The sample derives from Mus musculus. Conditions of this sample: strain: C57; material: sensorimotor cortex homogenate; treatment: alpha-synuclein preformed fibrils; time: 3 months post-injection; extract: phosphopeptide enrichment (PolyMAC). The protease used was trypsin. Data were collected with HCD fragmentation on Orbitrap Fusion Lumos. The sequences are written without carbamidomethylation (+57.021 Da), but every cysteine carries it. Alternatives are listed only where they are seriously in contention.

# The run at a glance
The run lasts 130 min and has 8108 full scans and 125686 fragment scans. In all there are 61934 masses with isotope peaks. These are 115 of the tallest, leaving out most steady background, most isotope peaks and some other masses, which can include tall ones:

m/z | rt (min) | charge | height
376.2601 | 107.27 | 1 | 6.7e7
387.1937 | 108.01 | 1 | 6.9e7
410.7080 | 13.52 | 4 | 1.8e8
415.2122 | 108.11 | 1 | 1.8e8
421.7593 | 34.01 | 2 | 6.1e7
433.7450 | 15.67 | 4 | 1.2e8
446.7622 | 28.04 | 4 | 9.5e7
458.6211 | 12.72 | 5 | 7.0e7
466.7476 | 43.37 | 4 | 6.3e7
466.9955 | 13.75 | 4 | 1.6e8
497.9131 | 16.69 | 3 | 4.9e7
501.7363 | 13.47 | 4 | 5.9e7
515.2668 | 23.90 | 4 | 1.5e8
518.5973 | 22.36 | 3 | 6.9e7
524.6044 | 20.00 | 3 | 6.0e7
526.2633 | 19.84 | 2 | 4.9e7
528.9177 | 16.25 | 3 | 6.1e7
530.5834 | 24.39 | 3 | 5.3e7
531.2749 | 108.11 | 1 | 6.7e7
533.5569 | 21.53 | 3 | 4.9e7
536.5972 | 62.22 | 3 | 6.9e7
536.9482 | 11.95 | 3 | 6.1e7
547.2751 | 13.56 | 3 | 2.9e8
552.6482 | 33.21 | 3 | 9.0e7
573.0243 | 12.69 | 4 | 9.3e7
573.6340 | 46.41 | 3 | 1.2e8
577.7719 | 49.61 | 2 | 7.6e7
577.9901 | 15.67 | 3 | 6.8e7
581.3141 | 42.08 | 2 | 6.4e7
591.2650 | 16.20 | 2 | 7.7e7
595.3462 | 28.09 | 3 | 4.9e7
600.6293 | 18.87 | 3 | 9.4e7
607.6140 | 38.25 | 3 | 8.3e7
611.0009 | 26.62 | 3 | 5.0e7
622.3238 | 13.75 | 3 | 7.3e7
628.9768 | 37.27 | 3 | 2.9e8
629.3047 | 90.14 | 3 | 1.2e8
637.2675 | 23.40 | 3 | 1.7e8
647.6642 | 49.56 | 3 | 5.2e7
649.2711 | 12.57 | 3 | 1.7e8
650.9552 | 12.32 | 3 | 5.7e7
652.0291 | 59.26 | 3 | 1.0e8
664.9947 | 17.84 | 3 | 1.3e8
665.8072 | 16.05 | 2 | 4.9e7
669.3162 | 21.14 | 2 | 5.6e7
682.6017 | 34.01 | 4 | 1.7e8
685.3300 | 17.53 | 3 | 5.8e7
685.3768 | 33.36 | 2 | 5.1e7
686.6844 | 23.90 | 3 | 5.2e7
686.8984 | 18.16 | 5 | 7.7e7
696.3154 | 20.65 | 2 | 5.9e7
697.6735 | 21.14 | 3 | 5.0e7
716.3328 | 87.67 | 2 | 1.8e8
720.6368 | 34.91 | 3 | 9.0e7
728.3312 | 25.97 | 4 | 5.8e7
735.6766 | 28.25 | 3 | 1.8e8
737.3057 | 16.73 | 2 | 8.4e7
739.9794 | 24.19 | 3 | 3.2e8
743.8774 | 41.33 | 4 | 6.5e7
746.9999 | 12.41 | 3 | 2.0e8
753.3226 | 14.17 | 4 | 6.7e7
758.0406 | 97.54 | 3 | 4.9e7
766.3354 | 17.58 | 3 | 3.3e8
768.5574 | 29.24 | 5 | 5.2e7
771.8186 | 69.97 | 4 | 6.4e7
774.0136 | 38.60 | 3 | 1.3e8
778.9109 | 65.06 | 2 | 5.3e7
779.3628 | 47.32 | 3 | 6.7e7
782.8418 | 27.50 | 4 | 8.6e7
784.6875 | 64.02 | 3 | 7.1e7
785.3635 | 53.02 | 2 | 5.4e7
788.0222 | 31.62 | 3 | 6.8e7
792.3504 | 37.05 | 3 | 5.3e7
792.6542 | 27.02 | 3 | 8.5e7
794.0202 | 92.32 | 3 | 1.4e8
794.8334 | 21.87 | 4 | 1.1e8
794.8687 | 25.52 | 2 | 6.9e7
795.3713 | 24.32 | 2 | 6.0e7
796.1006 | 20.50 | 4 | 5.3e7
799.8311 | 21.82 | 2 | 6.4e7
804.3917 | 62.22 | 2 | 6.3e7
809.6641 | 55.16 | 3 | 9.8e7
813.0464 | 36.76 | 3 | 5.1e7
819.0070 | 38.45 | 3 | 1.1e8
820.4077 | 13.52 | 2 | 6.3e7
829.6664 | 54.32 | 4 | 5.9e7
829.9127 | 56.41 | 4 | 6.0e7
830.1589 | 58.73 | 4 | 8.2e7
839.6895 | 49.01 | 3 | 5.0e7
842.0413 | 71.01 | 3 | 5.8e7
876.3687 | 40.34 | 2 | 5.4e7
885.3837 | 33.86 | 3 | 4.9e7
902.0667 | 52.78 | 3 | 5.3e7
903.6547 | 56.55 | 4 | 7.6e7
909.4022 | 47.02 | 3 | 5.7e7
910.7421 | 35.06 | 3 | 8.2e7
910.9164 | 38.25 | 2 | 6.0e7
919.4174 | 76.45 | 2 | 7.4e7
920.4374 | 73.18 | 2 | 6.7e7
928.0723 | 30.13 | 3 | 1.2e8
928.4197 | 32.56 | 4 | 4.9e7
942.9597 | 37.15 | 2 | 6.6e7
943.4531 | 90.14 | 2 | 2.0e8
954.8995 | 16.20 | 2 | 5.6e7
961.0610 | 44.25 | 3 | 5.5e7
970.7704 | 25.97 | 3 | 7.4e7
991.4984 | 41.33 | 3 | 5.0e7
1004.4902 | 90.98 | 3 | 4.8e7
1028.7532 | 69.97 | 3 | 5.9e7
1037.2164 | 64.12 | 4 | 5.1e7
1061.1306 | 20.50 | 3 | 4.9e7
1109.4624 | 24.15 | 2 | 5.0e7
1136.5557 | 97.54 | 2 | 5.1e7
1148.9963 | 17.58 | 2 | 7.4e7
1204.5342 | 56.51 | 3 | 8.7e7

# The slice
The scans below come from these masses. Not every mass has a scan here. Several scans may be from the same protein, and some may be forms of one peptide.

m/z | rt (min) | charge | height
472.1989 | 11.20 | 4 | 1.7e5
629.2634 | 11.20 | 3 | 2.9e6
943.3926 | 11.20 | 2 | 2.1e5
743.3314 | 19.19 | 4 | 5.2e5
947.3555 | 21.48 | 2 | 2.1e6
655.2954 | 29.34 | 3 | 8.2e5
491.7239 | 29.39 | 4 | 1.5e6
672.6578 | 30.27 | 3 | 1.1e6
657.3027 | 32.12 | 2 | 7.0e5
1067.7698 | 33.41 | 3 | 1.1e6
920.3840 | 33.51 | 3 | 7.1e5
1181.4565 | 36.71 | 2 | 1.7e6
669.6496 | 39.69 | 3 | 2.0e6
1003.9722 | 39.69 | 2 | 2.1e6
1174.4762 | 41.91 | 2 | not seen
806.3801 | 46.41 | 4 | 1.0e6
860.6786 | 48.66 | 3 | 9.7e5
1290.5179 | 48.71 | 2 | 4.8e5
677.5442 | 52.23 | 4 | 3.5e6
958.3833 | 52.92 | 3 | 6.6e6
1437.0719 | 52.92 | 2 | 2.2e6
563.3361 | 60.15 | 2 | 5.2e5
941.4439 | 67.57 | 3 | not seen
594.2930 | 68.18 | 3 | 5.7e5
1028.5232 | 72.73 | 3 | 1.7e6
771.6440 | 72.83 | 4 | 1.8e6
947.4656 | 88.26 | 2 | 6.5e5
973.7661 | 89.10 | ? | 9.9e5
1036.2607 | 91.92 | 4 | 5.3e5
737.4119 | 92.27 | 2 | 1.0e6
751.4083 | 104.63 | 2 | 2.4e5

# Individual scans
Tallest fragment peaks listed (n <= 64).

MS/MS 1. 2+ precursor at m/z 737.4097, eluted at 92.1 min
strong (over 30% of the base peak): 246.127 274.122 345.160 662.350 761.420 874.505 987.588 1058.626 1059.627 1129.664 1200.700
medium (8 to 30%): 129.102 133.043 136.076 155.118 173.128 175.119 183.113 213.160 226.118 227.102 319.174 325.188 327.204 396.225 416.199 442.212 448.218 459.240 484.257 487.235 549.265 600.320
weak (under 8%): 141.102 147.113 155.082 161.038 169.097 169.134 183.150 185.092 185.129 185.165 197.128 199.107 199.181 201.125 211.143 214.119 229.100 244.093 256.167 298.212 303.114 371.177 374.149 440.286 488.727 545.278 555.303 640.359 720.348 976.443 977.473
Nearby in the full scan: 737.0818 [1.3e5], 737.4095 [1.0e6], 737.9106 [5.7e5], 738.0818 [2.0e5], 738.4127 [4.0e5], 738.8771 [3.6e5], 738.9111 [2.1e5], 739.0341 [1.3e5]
Call: CLAAALIVLTESGR
Chance of being right: 0.99
From: a variant or close relative of Pyruvate kinase PKM (Pkm, P52480)
What each peak is:
y1: 175.119
y3: 319.174
y4: 448.218
y5: 549.265
y6: 662.350
y7: 761.420
y8: 874.505
y9: 987.588
y10: 1058.626
y11: 1129.664
y12: 1200.700
b2: 274.122
b3: 345.160
b4: 416.199
b5: 487.235
b6: 600.320
a1: 133.043
a2: 246.127
a5: 459.240
internal LA: 185.129
internal IV-CO: 185.165
internal IV: 213.160
internal AAA: 214.119
internal LAA: 256.167
internal ALI: 298.212
internal LAAA: 327.204
y10 isotope: 1059.627

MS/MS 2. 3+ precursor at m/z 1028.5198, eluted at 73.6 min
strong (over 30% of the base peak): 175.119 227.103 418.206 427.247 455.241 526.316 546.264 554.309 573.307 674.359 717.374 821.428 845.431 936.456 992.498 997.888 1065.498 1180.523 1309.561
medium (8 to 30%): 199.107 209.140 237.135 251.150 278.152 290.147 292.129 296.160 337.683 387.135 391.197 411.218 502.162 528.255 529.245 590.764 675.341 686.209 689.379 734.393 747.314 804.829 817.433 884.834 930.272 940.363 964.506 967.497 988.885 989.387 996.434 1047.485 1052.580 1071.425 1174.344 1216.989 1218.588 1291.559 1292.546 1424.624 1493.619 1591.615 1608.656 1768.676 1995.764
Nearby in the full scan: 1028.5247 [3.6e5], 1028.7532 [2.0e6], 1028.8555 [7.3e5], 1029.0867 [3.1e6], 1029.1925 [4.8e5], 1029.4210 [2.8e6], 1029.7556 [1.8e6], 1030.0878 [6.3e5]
Call: KQELANSSDVTLPDRPLS[Phospho]PPLTAPPTMK
Chance of being right: 0.50
Other possibilities: VVRVLGCNPGPMTLQGTNTYLVGTGS[Phospho]RR (prob. 0.10)
From: Rap1 GTPase-activating protein 2 (Rap1gap2, Q5SVL6), if the peptide is right
What each peak is (best match):
y2: 278.152
y5: 573.307
y10: 1052.580
b10-NH3²⁺: 528.255
b18-H3PO4²⁺: 967.497

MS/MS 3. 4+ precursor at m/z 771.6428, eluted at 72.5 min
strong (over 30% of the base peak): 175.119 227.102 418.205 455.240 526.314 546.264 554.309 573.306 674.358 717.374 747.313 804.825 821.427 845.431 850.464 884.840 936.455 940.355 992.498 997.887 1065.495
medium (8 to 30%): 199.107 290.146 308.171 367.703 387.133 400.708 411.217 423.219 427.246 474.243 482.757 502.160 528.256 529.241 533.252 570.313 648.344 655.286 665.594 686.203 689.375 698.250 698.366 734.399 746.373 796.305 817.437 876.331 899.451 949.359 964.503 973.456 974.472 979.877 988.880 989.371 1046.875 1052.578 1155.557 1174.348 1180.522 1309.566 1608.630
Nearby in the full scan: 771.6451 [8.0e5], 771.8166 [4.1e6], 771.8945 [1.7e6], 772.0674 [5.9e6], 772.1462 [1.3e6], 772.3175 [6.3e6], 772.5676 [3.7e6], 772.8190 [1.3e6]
Call: KQELANSSDVTLPDRPLS[Phospho]PPLTAPPTMK
Chance of being right: 0.60
From: Rap1 GTPase-activating protein 2 (Rap1gap2, Q5SVL6), if the peptide is right
What each peak is:
y5: 573.306
y10: 1052.578
y16²⁺: 899.451
b9: 973.456
y16-H3PO4²⁺: 850.464
b10-NH3²⁺: 528.256
b11-H2O: 1155.557

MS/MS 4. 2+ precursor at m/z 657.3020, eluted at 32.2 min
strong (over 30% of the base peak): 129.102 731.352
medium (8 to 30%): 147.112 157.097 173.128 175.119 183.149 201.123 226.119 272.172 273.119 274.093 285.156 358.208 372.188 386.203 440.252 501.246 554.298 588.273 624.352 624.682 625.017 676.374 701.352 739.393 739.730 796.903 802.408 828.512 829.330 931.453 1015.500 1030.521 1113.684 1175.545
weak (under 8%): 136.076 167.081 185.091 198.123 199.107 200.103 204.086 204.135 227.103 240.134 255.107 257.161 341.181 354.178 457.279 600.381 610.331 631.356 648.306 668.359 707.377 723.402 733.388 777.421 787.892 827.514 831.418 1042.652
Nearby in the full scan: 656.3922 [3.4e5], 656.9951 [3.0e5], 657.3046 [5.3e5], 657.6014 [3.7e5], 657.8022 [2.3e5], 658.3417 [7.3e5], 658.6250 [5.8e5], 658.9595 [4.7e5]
Call: unidentified

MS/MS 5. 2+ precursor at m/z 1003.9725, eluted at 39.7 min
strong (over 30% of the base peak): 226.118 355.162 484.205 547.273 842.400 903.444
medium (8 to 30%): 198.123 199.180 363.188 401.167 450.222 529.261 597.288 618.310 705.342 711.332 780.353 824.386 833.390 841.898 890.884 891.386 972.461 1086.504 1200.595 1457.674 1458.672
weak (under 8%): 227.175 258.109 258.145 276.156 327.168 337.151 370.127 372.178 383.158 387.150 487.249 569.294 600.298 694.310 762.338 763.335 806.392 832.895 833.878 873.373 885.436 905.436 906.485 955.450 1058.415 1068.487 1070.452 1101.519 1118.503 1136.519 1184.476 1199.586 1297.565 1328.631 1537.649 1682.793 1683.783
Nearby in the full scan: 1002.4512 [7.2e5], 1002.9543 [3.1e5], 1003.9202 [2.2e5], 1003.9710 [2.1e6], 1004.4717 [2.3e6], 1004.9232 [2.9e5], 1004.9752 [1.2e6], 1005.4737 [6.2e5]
Call: IIPQEELNS[Phospho]PTSAPSSEK
Chance of being right: 0.99
From: Membrane-associated guanylate kinase, WW and PDZ domain-containing protein 2 (Magi2, Q9WVQ1)
What each peak is:
y2: 276.156
y3: 363.188
y4: 450.222
y5: 547.273
y6: 618.310
y7: 705.342
y8: 806.392
y9: 903.444
y10: 1070.452
y11: 1184.476
y12: 1297.565
y16²⁺: 890.884
b2: 227.175
y2-H2O: 258.145
y5-H2O: 529.261
y6-H2O: 600.298
y9-H2O: 885.436
y10-H3PO4: 972.461
y12-H3PO4: 1199.586
y13-H3PO4: 1328.631
y14-H3PO4: 1457.674
y14-H2O: 1537.649
y16-H3PO4: 1682.793
y16-H3PO4²⁺: 841.898
a2: 199.180
internal PQ-CO: 198.123
internal PQ: 226.118
internal QE: 258.109
internal PQE-H2O: 337.151
internal PQE: 355.162
internal EEL: 372.178
internal QEE: 387.150
internal PSSE: 401.167
internal PQEE: 484.205
internal PQEEL: 597.288
internal PQEELN: 711.332
y16-H3PO4²⁺ isotope: 842.400
y16²⁺ isotope: 891.386
y12-H3PO4 isotope: 1200.595
y14-H3PO4 isotope: 1458.672
y16-H3PO4 isotope: 1683.783

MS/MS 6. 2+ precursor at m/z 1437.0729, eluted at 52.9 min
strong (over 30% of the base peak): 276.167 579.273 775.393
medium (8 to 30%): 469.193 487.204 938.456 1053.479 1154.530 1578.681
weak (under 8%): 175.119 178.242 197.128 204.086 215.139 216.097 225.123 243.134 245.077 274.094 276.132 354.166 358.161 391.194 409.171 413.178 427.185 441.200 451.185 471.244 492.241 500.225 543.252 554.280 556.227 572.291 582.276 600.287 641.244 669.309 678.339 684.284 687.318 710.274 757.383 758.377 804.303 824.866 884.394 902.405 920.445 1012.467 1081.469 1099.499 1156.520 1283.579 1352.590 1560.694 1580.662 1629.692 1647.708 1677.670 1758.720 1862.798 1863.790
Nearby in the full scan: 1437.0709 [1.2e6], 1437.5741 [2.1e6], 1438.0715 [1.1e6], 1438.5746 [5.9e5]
Call: EIEDLSQSQS[Phospho]PES[Phospho]ETDYPVSTDTR
Chance of being right: 0.95
From: Neurobeachin (Nbea, Q9EPN1)
What each peak is:
y1: 175.119
y2: 276.167
y3: 391.194
y4: 492.241
y5: 579.273
y6: 678.339
y7: 775.393
y8: 938.456
y9: 1053.479
y10: 1154.530
y11: 1283.579
b2: 243.134
b4: 487.204
b5: 600.287
b6: 687.318
b8: 902.405
y7-H2O: 757.383
y8-H2O: 920.445
y12-H3PO4: 1352.590
y14-H3PO4: 1578.681
b2-H2O: 225.123
b3-H2O: 354.166
b4-H2O: 469.193
b5-H2O: 582.276
b6-H2O: 669.309
b8-H2O: 884.394
b10-H3PO4: 1099.499
a2: 215.139
a5: 572.291
internal PV: 197.128
internal SQ: 216.097
internal ED: 245.077
internal IED: 358.161
internal IEDL: 471.244

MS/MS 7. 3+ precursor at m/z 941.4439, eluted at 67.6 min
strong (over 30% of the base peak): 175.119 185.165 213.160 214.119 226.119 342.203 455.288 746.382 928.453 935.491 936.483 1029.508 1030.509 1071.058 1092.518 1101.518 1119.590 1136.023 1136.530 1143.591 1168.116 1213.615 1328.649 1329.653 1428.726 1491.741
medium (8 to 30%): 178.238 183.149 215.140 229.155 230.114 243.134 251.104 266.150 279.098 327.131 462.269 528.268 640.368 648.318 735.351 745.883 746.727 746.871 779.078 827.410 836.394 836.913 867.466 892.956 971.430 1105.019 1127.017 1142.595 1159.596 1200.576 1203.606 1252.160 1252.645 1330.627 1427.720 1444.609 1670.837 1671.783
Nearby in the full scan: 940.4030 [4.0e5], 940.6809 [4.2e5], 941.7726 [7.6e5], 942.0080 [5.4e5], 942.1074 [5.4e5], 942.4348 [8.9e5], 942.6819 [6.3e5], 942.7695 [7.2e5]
Call: QQIGLS[Phospho]QHSGNVENSTERKGSSLER at M+1
Chance of being right: 0.25
Other possibilities: QQIGLSQHS[Phospho]GNVENSTERKGSSLER at M+1 (prob. 0.15)
The site of the modification is ambiguous.
From: Roundabout homolog 2 (Robo2, Q7TPD3), if the peptide is right
What each peak is (best match):
y1: 175.119
y13²⁺: 746.871
y20-H3PO4²⁺: 1092.518

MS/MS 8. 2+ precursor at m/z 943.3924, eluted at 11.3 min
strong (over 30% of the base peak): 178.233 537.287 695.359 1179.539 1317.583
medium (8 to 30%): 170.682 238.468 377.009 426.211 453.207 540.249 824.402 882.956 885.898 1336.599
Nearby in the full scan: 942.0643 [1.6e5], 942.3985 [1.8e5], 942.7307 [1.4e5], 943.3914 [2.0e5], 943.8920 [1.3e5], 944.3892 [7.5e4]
Call: VSEHSS[Phospho]PEEEASPHQR
Chance of being right: 0.85
From: Protein phosphatase 1 regulatory subunit 1B (Ppp1r1b, Q60829)
What each peak is:
y4: 537.287
y6: 695.359
y7: 824.402
y10: 1179.539
b4: 453.207
b5: 540.249

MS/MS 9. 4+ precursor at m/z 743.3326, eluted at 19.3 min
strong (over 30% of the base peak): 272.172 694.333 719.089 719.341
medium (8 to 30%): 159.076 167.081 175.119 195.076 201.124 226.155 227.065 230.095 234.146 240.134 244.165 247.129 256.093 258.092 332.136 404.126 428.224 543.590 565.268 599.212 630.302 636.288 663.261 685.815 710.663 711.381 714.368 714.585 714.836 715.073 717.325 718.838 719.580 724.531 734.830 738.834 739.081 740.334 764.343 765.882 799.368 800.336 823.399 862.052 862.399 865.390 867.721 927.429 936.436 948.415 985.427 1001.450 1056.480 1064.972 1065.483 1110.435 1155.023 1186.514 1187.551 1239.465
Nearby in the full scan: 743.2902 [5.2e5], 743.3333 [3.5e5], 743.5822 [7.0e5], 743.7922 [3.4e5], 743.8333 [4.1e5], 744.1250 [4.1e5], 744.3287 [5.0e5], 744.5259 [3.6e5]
Call: KVLCGGEPCPEN[Deamidated]GRSPGSVSTHHS[Phospho]SPR
Chance of being right: 0.75
From: Membrane-associated guanylate kinase, WW and PDZ domain-containing protein 2 (Magi2, Q9WVQ1), if the peptide is right
What each peak is:
y1: 175.119
y2: 272.172
y5: 663.261
y5²⁺: 332.136
y6: 800.336
y15³⁺: 543.590
y18²⁺: 985.427
b9: 1001.450
y4-H3PO4: 428.224
y15-H3PO4²⁺: 765.882
y18-H3PO4²⁺: 936.436
y20-H3PO4²⁺: 1064.972
y23-H3PO4²⁺: 1186.514
b8-H2O: 823.399
precursor-H3PO4⁴⁺: 718.838
precursor-H2O⁴⁺: 738.834
precursor-NH3⁴⁺: 739.081
internal CGGE: 404.126
internal PCPEN[Deamidated]: 599.212
precursor-H3PO4⁴⁺ isotope: 719.089
precursor-H3PO4⁴⁺ 2nd isotope: 719.341
y20-H3PO4²⁺ isotope: 1065.483

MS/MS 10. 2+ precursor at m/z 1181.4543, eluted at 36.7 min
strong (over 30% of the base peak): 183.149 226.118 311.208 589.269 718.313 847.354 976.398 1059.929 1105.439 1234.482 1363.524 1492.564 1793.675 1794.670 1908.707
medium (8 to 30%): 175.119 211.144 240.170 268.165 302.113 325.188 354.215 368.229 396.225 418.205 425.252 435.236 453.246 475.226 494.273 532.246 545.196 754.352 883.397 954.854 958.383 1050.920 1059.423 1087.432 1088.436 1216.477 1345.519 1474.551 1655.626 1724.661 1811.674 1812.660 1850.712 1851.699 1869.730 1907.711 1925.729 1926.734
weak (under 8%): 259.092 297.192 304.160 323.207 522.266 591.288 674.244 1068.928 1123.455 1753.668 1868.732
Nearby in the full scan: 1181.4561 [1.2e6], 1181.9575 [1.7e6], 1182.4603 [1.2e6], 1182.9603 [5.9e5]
Call: AGPLGGSS[Phospho]YEEEEEEEGGGGGER
Chance of being right: 0.75
Other possibilities: AGPLGGS[Phospho]SYEEEEEEEGGGGGER (prob. 0.25)
The site of the modification is ambiguous.
From: Nectin-1 (Nectin1, Q9JKF6)
What each peak is (best match):
y1: 175.119
y2: 304.160
y4: 418.205
y5: 475.226
y6: 532.246
y7: 589.269
y8: 718.313
y9: 847.354
y10: 976.398
y11: 1105.439
y12: 1234.482
y13: 1363.524
y14: 1492.564
y15: 1655.626
b3: 226.118
b5: 396.225
b6: 453.246
y10-H2O: 958.383
y11-H2O: 1087.432
y12-H2O: 1216.477
y13-H2O: 1345.519
y14-H2O: 1474.551
y16-H3PO4: 1724.661
y17-H3PO4: 1811.674
y19-H3PO4: 1925.729
b6-H2O: 435.236
b7-H2O: 522.266
b17-H2O: 1812.660
a5: 368.229
a6: 425.252
internal PL-CO: 183.149
internal PL: 211.144
internal EE: 259.092
internal GPL: 268.165
internal GPLG: 325.188
y11-H2O isotope: 1088.436
y19-H3PO4 isotope: 1926.734

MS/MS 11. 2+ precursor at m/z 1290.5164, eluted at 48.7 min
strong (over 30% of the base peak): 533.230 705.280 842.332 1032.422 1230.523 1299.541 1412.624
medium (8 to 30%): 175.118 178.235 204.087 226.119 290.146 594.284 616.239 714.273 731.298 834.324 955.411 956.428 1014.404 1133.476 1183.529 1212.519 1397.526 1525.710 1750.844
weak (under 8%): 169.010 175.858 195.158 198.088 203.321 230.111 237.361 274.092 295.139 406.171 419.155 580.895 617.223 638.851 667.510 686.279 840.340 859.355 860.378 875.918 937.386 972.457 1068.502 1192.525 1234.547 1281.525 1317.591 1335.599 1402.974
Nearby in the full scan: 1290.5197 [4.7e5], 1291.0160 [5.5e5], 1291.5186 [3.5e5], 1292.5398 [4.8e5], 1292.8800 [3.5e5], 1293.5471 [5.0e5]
Call: QSYGES[Phospho]PQLLS[Phospho]PTPTEGDQDDR
Chance of being right: 0.95
From: Isoform 4 of Actin-binding LIM protein 2 (Ablim2, Q8BL65-4) (or a close relative)
What each peak is:
y1: 175.118
y2: 290.146
y4: 533.230
y6: 705.280
y7: 834.324
y9: 1032.422
y10: 1133.476
y11: 1230.523
y12: 1397.526
y9-H2O: 1014.404
y11-H2O: 1212.519
y12-H3PO4: 1299.541
y13-H3PO4: 1412.624
y14-H3PO4: 1525.710
y16-H3PO4²⁺: 875.918
b2-H2O: 198.088
b4-NH3: 419.155
b7-H3PO4: 731.298
b8-H3PO4: 859.355
internal PQ: 226.119

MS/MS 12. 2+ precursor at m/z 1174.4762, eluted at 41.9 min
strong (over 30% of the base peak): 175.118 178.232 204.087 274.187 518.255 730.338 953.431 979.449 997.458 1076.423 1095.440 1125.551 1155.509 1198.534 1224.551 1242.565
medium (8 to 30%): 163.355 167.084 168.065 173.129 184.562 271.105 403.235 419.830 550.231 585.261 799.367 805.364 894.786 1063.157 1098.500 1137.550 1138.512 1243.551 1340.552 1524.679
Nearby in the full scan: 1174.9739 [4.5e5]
Call: SLSNS[Phospho]NPDISGTPTS[Phospho]PDDEVR
Chance of being right: 0.60
Other possibilities: S[Phospho]LSNSNPDISGTPTS[Phospho]PDDEVR (prob. 0.20); SLS[Phospho]NSNPDISGTPTS[Phospho]PDDEVR (prob. 0.15)
The site of the modification is ambiguous.
From: Dedicator of cytokinesis protein 7 (Dock7, Q8R1A4)
What each peak is (best match):
y1: 175.118
y2: 274.187
y3: 403.235
y4: 518.255
y6: 730.338
y12: 1340.552
b10: 1095.440
y7-H3PO4: 799.367
y10-H3PO4: 1098.500
y12-H3PO4: 1242.565
b6-H3PO4: 585.261
b10-H3PO4: 997.458
b12-H3PO4: 1155.509
a2: 173.129

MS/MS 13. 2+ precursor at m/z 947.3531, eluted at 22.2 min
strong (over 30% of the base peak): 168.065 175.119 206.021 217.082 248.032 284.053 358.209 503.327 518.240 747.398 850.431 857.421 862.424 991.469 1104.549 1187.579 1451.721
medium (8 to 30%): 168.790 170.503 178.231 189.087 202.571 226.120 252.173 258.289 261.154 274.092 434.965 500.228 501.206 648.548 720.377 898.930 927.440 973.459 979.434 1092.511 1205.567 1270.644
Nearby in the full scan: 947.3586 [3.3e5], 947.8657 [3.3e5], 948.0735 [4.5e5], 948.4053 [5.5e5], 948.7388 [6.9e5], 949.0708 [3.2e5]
Call: SETS[Phospho]S[Phospho]NPSSPEICPNK
Chance of being right: 0.20
Other possibilities: SETSS[Phospho]NPSS[Phospho]PEICPNK (prob. 0.10); SET[Phospho]SS[Phospho]NPSSPEICPNK (prob. 0.10); SETS[Phospho]SNPSS[Phospho]PEICPNK (prob. 0.10)
The site of the modification is ambiguous.
From: Rap1 GTPase-activating protein 2 (Rap1gap2, Q5SVL6), if the peptide is right
What each peak is (best match):
y2: 261.154
y3: 358.209
y4: 518.240
y7: 857.421
b2: 217.082
y4-H2O: 500.228
a2: 189.087

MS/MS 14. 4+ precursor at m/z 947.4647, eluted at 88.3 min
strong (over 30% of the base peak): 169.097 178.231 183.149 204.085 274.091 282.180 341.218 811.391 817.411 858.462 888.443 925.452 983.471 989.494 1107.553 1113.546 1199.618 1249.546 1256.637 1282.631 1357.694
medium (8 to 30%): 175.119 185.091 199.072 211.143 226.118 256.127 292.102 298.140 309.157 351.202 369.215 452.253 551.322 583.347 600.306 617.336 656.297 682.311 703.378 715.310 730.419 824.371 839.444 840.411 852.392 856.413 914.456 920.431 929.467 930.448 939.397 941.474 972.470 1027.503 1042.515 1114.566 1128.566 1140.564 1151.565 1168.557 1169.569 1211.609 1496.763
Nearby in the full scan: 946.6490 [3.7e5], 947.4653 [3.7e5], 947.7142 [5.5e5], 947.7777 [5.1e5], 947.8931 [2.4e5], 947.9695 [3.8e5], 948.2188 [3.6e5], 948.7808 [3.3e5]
Call: TTAGTYSS[Phospho]PPPASYSTLQAPALSVTGPITANSEQIAR at M+1
Chance of being right: 0.25
Other possibilities: TTAGTYSSPPPASY[Phospho]STLQAPALSVTGPITANSEQIAR at M+1 (prob. 0.10); TTAGTYS[Phospho]SPPPASYSTLQAPALSVTGPITANSEQIAR at M+1 (prob. 0.10); TTAGTY[Phospho]SSPPPASYSTLQAPALSVTGPITANSEQIAR at M+1 (prob. 0.10)
The site of the modification is ambiguous.
From: TOM1-like protein 2 (Tom1l2, Q5SRX1), if the peptide is right
What each peak is (best match):
y1: 175.119
y6: 703.378
y7: 817.411
y8: 888.443
y9: 989.494
y11: 1199.618
y12: 1256.637
y13: 1357.694
b7: 682.311
y9-NH3: 972.470
b2-H2O: 185.091
b3-H2O: 256.127
internal PAL: 282.180

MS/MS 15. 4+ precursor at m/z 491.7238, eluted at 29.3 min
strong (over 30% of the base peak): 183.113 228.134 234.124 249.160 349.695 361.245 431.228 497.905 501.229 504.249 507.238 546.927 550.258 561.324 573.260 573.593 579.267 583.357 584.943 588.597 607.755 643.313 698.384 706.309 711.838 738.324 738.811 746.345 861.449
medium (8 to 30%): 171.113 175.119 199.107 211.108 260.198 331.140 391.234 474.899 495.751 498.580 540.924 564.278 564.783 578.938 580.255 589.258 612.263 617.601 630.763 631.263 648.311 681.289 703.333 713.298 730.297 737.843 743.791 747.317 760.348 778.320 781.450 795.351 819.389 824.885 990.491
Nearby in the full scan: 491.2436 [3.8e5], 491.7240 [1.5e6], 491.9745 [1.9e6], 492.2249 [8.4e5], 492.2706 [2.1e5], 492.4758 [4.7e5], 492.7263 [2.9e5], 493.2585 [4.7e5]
Call: LNFS[Phospho]HGTHEYHAETIK
Chance of being right: 0.95
From: Pyruvate kinase PKM (Pkm, P52480)
What each peak is:
y2: 260.198
y3: 361.245
y5: 561.324
y6: 698.384
y6²⁺: 349.695
y7: 861.449
y7²⁺: 431.228
y8: 990.491
y8²⁺: 495.751
y9²⁺: 564.278
y11²⁺: 643.313
y12²⁺: 711.838
y12³⁺: 474.899
y15³⁺: 617.601
b2: 228.134
y12-NH3²⁺: 703.333
b2-NH3: 211.108
y9²⁺ isotope: 564.783

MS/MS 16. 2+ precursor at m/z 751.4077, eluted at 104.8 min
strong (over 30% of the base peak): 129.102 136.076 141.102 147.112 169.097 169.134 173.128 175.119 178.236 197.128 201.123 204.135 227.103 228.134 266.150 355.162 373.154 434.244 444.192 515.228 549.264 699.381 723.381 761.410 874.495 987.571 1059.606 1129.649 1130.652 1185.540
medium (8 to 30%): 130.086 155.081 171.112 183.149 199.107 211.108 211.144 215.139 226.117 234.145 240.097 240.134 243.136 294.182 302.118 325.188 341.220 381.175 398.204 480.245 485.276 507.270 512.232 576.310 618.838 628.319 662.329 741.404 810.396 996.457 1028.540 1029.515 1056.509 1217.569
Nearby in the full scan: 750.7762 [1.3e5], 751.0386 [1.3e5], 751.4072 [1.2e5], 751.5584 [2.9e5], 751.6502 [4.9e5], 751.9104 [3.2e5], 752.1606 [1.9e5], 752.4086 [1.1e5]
Compared with scan 1, the neutral mass is about 28.00 Da heavier. The peaks in common include that scan's y1, y5, y7, y8, y9 and y11. Shifted by that mass: that scan's b2 to 302.118, b3 to 373.154, b4 to 444.192, b5 to 515.228, b6 to 628.319.
Call: [Formyl]-CLAAALIVLTESGR
Chance of being right: 0.90
From: a variant or close relative of Pyruvate kinase PKM (Pkm, P52480)
What each peak is:
y1: 175.119
y5: 549.264
y7: 761.410
y8: 874.495
y9: 987.571
y11: 1129.649
b2: 302.118
b3: 373.154
b4: 444.192
b5: 515.228
b6: 628.319
b7: 741.404
b7-H2O: 723.381
y11 isotope: 1130.652

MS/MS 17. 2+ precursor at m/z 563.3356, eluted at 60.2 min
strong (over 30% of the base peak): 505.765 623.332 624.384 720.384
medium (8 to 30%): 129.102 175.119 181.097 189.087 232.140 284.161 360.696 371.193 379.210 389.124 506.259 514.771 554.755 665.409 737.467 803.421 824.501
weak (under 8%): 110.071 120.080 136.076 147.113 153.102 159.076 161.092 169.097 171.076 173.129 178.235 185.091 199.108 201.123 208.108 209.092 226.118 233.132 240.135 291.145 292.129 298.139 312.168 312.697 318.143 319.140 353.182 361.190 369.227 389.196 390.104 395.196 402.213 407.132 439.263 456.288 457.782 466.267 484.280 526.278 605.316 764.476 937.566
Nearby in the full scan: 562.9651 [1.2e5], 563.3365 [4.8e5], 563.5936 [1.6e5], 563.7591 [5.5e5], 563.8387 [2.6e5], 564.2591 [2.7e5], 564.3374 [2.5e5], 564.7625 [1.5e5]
Call: TSLSLPAPAIR
Chance of being right: 0.99
From: Phospholipid phosphatase 3 (Plpp3, Q99JY8)
What each peak is:
y1: 175.119
y4: 456.288
y6: 624.384
y6²⁺: 312.697
y7: 737.467
y8: 824.501
y9: 937.566
b2: 189.087
b4: 389.196
y4-NH3: 439.263
b2-H2O: 171.076
b3-H2O: 284.161
b4-H2O: 371.193
b5-H2O: 484.280
a2: 161.092
internal APA: 240.135

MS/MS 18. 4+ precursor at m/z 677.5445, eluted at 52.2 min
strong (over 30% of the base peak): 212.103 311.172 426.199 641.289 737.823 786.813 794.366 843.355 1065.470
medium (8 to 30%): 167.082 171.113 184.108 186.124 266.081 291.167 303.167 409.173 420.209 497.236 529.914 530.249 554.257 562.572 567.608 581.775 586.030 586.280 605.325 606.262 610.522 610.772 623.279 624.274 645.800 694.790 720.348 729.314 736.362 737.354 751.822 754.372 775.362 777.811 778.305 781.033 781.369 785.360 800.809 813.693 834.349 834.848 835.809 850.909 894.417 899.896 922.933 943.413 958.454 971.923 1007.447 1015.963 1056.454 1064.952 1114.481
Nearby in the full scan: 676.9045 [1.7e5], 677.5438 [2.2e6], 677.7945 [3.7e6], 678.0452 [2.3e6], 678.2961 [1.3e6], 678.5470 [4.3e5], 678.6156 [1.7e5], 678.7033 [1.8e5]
Call: AVPNVDAGSIIS[Phospho]DTERS[Phospho]DDGKESGK
Chance of being right: 0.75
Other possibilities: AVPNVDAGSIIS[Phospho]DT[Phospho]ERSDDGKESGK (prob. 0.25)
The site of the modification is ambiguous.
From: Neurobeachin (Nbea, Q9EPN1)
What each peak is (best match):
y3: 291.167
y4: 420.209
y6: 605.325
y6²⁺: 303.167
y7: 720.348
y12²⁺: 694.790
y14²⁺: 835.809
b2: 171.113
y2-H2O: 186.124
y12-H3PO4²⁺: 645.800
y14-H3PO4²⁺: 786.813
y15-H3PO4²⁺: 843.355
y16-H3PO4²⁺: 899.896
y17-H3PO4²⁺: 943.413
y18-H3PO4²⁺: 971.923
y19-H3PO4²⁺: 1007.447
y20-H3PO4²⁺: 1064.952
b9-NH3: 794.366
internal VPN: 311.172
internal PNVD: 426.199
internal PNVDA: 497.236
internal PNVDAG: 554.257

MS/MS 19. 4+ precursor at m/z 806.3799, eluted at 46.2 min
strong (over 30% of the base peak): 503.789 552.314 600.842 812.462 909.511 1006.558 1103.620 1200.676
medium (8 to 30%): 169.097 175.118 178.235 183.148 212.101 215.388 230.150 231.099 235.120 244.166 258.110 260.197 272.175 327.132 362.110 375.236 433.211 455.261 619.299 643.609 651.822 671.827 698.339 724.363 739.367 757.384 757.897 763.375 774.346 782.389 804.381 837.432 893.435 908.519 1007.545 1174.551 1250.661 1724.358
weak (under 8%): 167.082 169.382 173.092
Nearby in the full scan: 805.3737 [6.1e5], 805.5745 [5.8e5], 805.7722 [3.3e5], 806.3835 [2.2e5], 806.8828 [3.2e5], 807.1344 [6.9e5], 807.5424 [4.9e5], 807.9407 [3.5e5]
Call: TKS[Phospho]KGSLEITES[Phospho]QSADAEPPPPPKPDLSR
Chance of being right: 0.15
Other possibilities: TKSKGS[Phospho]LEITES[Phospho]QSADAEPPPPPKPDLSR (prob. 0.15); TKS[Phospho]KGSLEIT[Phospho]ESQSADAEPPPPPKPDLSR (prob. 0.15); TKS[Phospho]KGS[Phospho]LEITESQSADAEPPPPPKPDLSR (prob. 0.10)
The site of the modification is ambiguous.
From: Palmitoyltransferase ZDHHC5 (Zdhhc5, Q8VDZ4), if the peptide is right
What each peak is (best match):
y1: 175.118
y3: 375.236
y7: 812.462
y8: 909.511
y8²⁺: 455.261
y9: 1006.558
y9²⁺: 503.789
y10: 1103.620
y10²⁺: 552.314
y11: 1200.676
y11²⁺: 600.842
y16²⁺: 837.432
b2: 230.150
b7: 782.389
internal TE: 231.099
internal ADA: 258.110

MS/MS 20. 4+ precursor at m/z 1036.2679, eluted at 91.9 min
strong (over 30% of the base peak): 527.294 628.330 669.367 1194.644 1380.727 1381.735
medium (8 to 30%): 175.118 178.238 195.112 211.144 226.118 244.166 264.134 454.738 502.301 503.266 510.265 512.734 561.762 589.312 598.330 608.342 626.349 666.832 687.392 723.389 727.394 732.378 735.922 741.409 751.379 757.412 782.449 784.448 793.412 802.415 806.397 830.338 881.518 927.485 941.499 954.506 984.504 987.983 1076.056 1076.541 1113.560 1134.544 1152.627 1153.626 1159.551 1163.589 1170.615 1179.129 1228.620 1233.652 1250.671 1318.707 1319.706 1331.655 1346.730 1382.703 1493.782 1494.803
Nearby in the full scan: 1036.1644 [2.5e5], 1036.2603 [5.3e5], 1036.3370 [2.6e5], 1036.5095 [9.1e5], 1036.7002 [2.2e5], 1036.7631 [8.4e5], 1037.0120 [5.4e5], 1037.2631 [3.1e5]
Call: SS[Phospho]PPRPQPPPPLLGTVSS[Phospho]PSSSPTHLWPSEVIAAPPSAR
Chance of being right: 0.25
Other possibilities: SS[Phospho]PPRPQPPPPLLGTVSSPSSS[Phospho]PTHLWPSEVIAAPPSAR (prob. 0.20); SS[Phospho]PPRPQPPPPLLGTVS[Phospho]SPSSSPTHLWPSEVIAAPPSAR (prob. 0.05); S[Phospho]SPPRPQPPPPLLGTVSS[Phospho]PSSSPTHLWPSEVIAAPPSAR (prob. 0.05)
The site of the modification is ambiguous.
From: Protein FAM117B (Fam117b, Q3U3E2), if the peptide is right
What each peak is (best match):
y1: 175.118
y5: 527.294
y6: 598.330
y7: 669.367
y8: 782.449
y9: 881.518
y12: 1194.644
y13: 1380.727
b9²⁺: 512.734
b12: 1331.655
b14²⁺: 751.379
y5-NH3: 510.265
y12-NH3²⁺: 589.312
b7-H3PO4: 732.378
internal PPPPL: 502.301
y13 isotope: 1381.735

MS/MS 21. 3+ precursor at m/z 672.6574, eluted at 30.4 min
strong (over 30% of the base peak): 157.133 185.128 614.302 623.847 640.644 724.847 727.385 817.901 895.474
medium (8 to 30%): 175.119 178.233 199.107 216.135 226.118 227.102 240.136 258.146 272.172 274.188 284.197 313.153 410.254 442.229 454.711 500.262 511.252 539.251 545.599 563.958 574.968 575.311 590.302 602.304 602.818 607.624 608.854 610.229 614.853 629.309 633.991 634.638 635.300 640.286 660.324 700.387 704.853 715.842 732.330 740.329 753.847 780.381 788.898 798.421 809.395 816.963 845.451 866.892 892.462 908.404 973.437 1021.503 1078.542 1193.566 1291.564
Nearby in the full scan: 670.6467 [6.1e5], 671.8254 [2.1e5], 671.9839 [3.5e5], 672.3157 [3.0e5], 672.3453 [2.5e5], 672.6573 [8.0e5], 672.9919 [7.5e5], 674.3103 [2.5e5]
Call: AIVPES[Phospho]KN[Deamidated]GGSPALNNNPR
Chance of being right: 0.90
From: Phospholipid phosphatase 3 (Plpp3, Q99JY8)
What each peak is:
y1: 175.119
y2: 272.172
y4: 500.262
y5: 614.302
y6: 727.385
y7: 798.421
y8: 895.474
y14²⁺: 753.847
y16²⁺: 866.892
b2: 185.128
b3: 284.197
y11-H2O: 1078.542
y12-H2O: 1193.566
y14-H3PO4²⁺: 704.853
y16-H3PO4²⁺: 817.901
a2: 157.133
internal PE-CO: 199.107
internal PE: 227.102
internal GSPA: 313.153

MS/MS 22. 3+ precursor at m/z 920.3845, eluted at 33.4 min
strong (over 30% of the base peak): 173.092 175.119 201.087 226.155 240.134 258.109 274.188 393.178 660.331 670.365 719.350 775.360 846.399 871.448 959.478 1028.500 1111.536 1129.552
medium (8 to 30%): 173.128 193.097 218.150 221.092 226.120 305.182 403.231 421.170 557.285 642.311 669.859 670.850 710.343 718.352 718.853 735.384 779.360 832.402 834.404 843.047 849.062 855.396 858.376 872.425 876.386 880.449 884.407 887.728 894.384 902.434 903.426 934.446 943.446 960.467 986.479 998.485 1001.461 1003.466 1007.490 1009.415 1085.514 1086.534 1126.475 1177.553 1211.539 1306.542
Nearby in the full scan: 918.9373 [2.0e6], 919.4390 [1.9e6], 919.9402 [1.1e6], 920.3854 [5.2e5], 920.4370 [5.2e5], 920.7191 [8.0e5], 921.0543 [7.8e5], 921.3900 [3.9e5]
Call: AEGYEKTDDVS[Phospho]EKTS[Phospho]LADQEEVR
Chance of being right: 0.98
From: Phospholipid-transporting ATPase IA (Atp8a1, P70704)
What each peak is:
y1: 175.119
y2: 274.188
y3: 403.231
y5: 660.331
y6: 775.360
y7: 846.399
y8: 959.478
y9: 1126.475
b2: 201.087
b3: 258.109
b4: 421.170
b7: 779.360
b8: 894.384
b9: 1009.415
y9-H3PO4: 1028.500
y10-H3PO4: 1129.552
b12-H3PO4: 1306.542
a2: 173.092
a4: 393.178
precursor-H3PO4³⁺: 887.728
internal GY-CO: 193.097
internal GY: 221.092

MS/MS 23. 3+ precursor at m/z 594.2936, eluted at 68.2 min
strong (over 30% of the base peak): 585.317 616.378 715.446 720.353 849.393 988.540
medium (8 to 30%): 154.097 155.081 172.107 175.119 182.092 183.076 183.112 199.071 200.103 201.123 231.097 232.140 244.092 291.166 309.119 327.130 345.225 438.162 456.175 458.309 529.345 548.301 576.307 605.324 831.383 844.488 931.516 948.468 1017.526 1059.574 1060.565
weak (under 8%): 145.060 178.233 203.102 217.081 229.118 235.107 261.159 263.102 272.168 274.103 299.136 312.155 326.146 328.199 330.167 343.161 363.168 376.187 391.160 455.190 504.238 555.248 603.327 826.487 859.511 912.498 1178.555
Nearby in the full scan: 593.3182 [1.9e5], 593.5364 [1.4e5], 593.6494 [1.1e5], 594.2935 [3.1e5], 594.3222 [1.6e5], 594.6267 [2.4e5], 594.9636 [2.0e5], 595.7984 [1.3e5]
Call: GADFLVTEVEN[Deamidated]GGSLGSK
Chance of being right: 0.99
From: Pyruvate kinase PKM (Pkm, P52480)
What each peak is:
y3: 291.166
y6: 548.301
y7: 605.324
y8: 720.353
y9: 849.393
y10: 948.468
y12: 1178.555
b3: 244.092
b4: 391.160
b5: 504.238
y9-H2O: 831.383
a4: 363.168

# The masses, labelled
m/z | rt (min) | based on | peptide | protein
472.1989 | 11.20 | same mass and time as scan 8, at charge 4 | VSEHSS[Phospho]PEEEASPHQR | Ppp1r1b
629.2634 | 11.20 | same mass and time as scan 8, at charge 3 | VSEHSS[Phospho]PEEEASPHQR | Ppp1r1b
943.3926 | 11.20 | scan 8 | VSEHSS[Phospho]PEEEASPHQR | Ppp1r1b
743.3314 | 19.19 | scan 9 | KVLCGGEPCPEN[Deamidated]GRSPGSVSTHHS[Phospho]SPR (uncertain) | Magi2, if the peptide is right
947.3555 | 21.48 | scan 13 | SETS[Phospho]S[Phospho]NPSSPEICPNK (only a guess) | Rap1gap2, if the peptide is right
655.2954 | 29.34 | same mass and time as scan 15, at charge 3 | LNFS[Phospho]HGTHEYHAETIK | Pkm
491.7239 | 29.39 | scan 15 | LNFS[Phospho]HGTHEYHAETIK | Pkm
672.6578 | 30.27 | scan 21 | AIVPES[Phospho]KN[Deamidated]GGSPALNNNPR | Plpp3
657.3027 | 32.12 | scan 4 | not assigned | -
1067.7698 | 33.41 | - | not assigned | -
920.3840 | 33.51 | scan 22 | AEGYEKTDDVS[Phospho]EKTS[Phospho]LADQEEVR | Atp8a1
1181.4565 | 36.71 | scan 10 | AGPLGGSS[Phospho]YEEEEEEEGGGGGER (site uncertain) | Nectin1
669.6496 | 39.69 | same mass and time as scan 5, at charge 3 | IIPQEELNS[Phospho]PTSAPSSEK | Magi2
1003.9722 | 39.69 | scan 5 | IIPQEELNS[Phospho]PTSAPSSEK | Magi2
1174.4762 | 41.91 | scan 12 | SLSNS[Phospho]NPDISGTPTS[Phospho]PDDEVR (site uncertain) | Dock7
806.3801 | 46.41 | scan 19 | TKS[Phospho]KGSLEITES[Phospho]QSADAEPPPPPKPDLSR (only a guess) | Zdhhc5, if the peptide is right
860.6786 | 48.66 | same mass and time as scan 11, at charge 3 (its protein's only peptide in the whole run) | QSYGES[Phospho]PQLLS[Phospho]PTPTEGDQDDR | Ablim2 (or a close relative) (rests on one peptide)
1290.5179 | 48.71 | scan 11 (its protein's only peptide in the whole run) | QSYGES[Phospho]PQLLS[Phospho]PTPTEGDQDDR | Ablim2 (or a close relative) (rests on one peptide)
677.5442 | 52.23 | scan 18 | AVPNVDAGSIIS[Phospho]DTERS[Phospho]DDGKESGK (site uncertain) | Nbea
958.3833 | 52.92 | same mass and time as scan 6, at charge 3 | EIEDLSQSQS[Phospho]PES[Phospho]ETDYPVSTDTR | Nbea
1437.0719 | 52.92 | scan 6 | EIEDLSQSQS[Phospho]PES[Phospho]ETDYPVSTDTR | Nbea
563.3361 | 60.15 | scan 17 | TSLSLPAPAIR | Plpp3
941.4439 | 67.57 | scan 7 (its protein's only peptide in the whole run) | QQIGLS[Phospho]QHSGNVENSTERKGSSLER at M+1 (only a guess) | Robo2, if the peptide is right (rests on one peptide)
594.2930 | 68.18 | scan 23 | GADFLVTEVEN[Deamidated]GGSLGSK | Pkm
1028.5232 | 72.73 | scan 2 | KQELANSSDVTLPDRPLS[Phospho]PPLTAPPTMK (only a guess) | Rap1gap2, if the peptide is right
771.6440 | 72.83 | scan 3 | KQELANSSDVTLPDRPLS[Phospho]PPLTAPPTMK (uncertain) | Rap1gap2, if the peptide is right
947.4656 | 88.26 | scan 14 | TTAGTYSS[Phospho]PPPASYSTLQAPALSVTGPITANSEQIAR at M+1 (only a guess) | Tom1l2, if the peptide is right
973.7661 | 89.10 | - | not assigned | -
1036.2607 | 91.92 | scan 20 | SS[Phospho]PPRPQPPPPLLGTVSS[Phospho]PSSSPTHLWPSEVIAAPPSAR (only a guess) | Fam117b, if the peptide is right
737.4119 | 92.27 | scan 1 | CLAAALIVLTESGR | a variant or close relative of Pkm
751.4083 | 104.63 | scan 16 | [Formyl]-CLAAALIVLTESGR | a variant or close relative of Pkm

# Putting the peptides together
- Scans 1, 15, 16 and 23: 3 peptides of Pyruvate kinase PKM (Pkm, P52480) or of its close relatives.
- Scans 6 and 18: 2 peptides of Neurobeachin (Nbea, Q9EPN1). These scans cover residues 992-1015 and 1241-1265 of its 2936 residues.
- Scans 17 and 21: 2 peptides of Phospholipid phosphatase 3 (Plpp3, Q99JY8). These scans cover residues 9-27 and 283-293 of its 312 residues.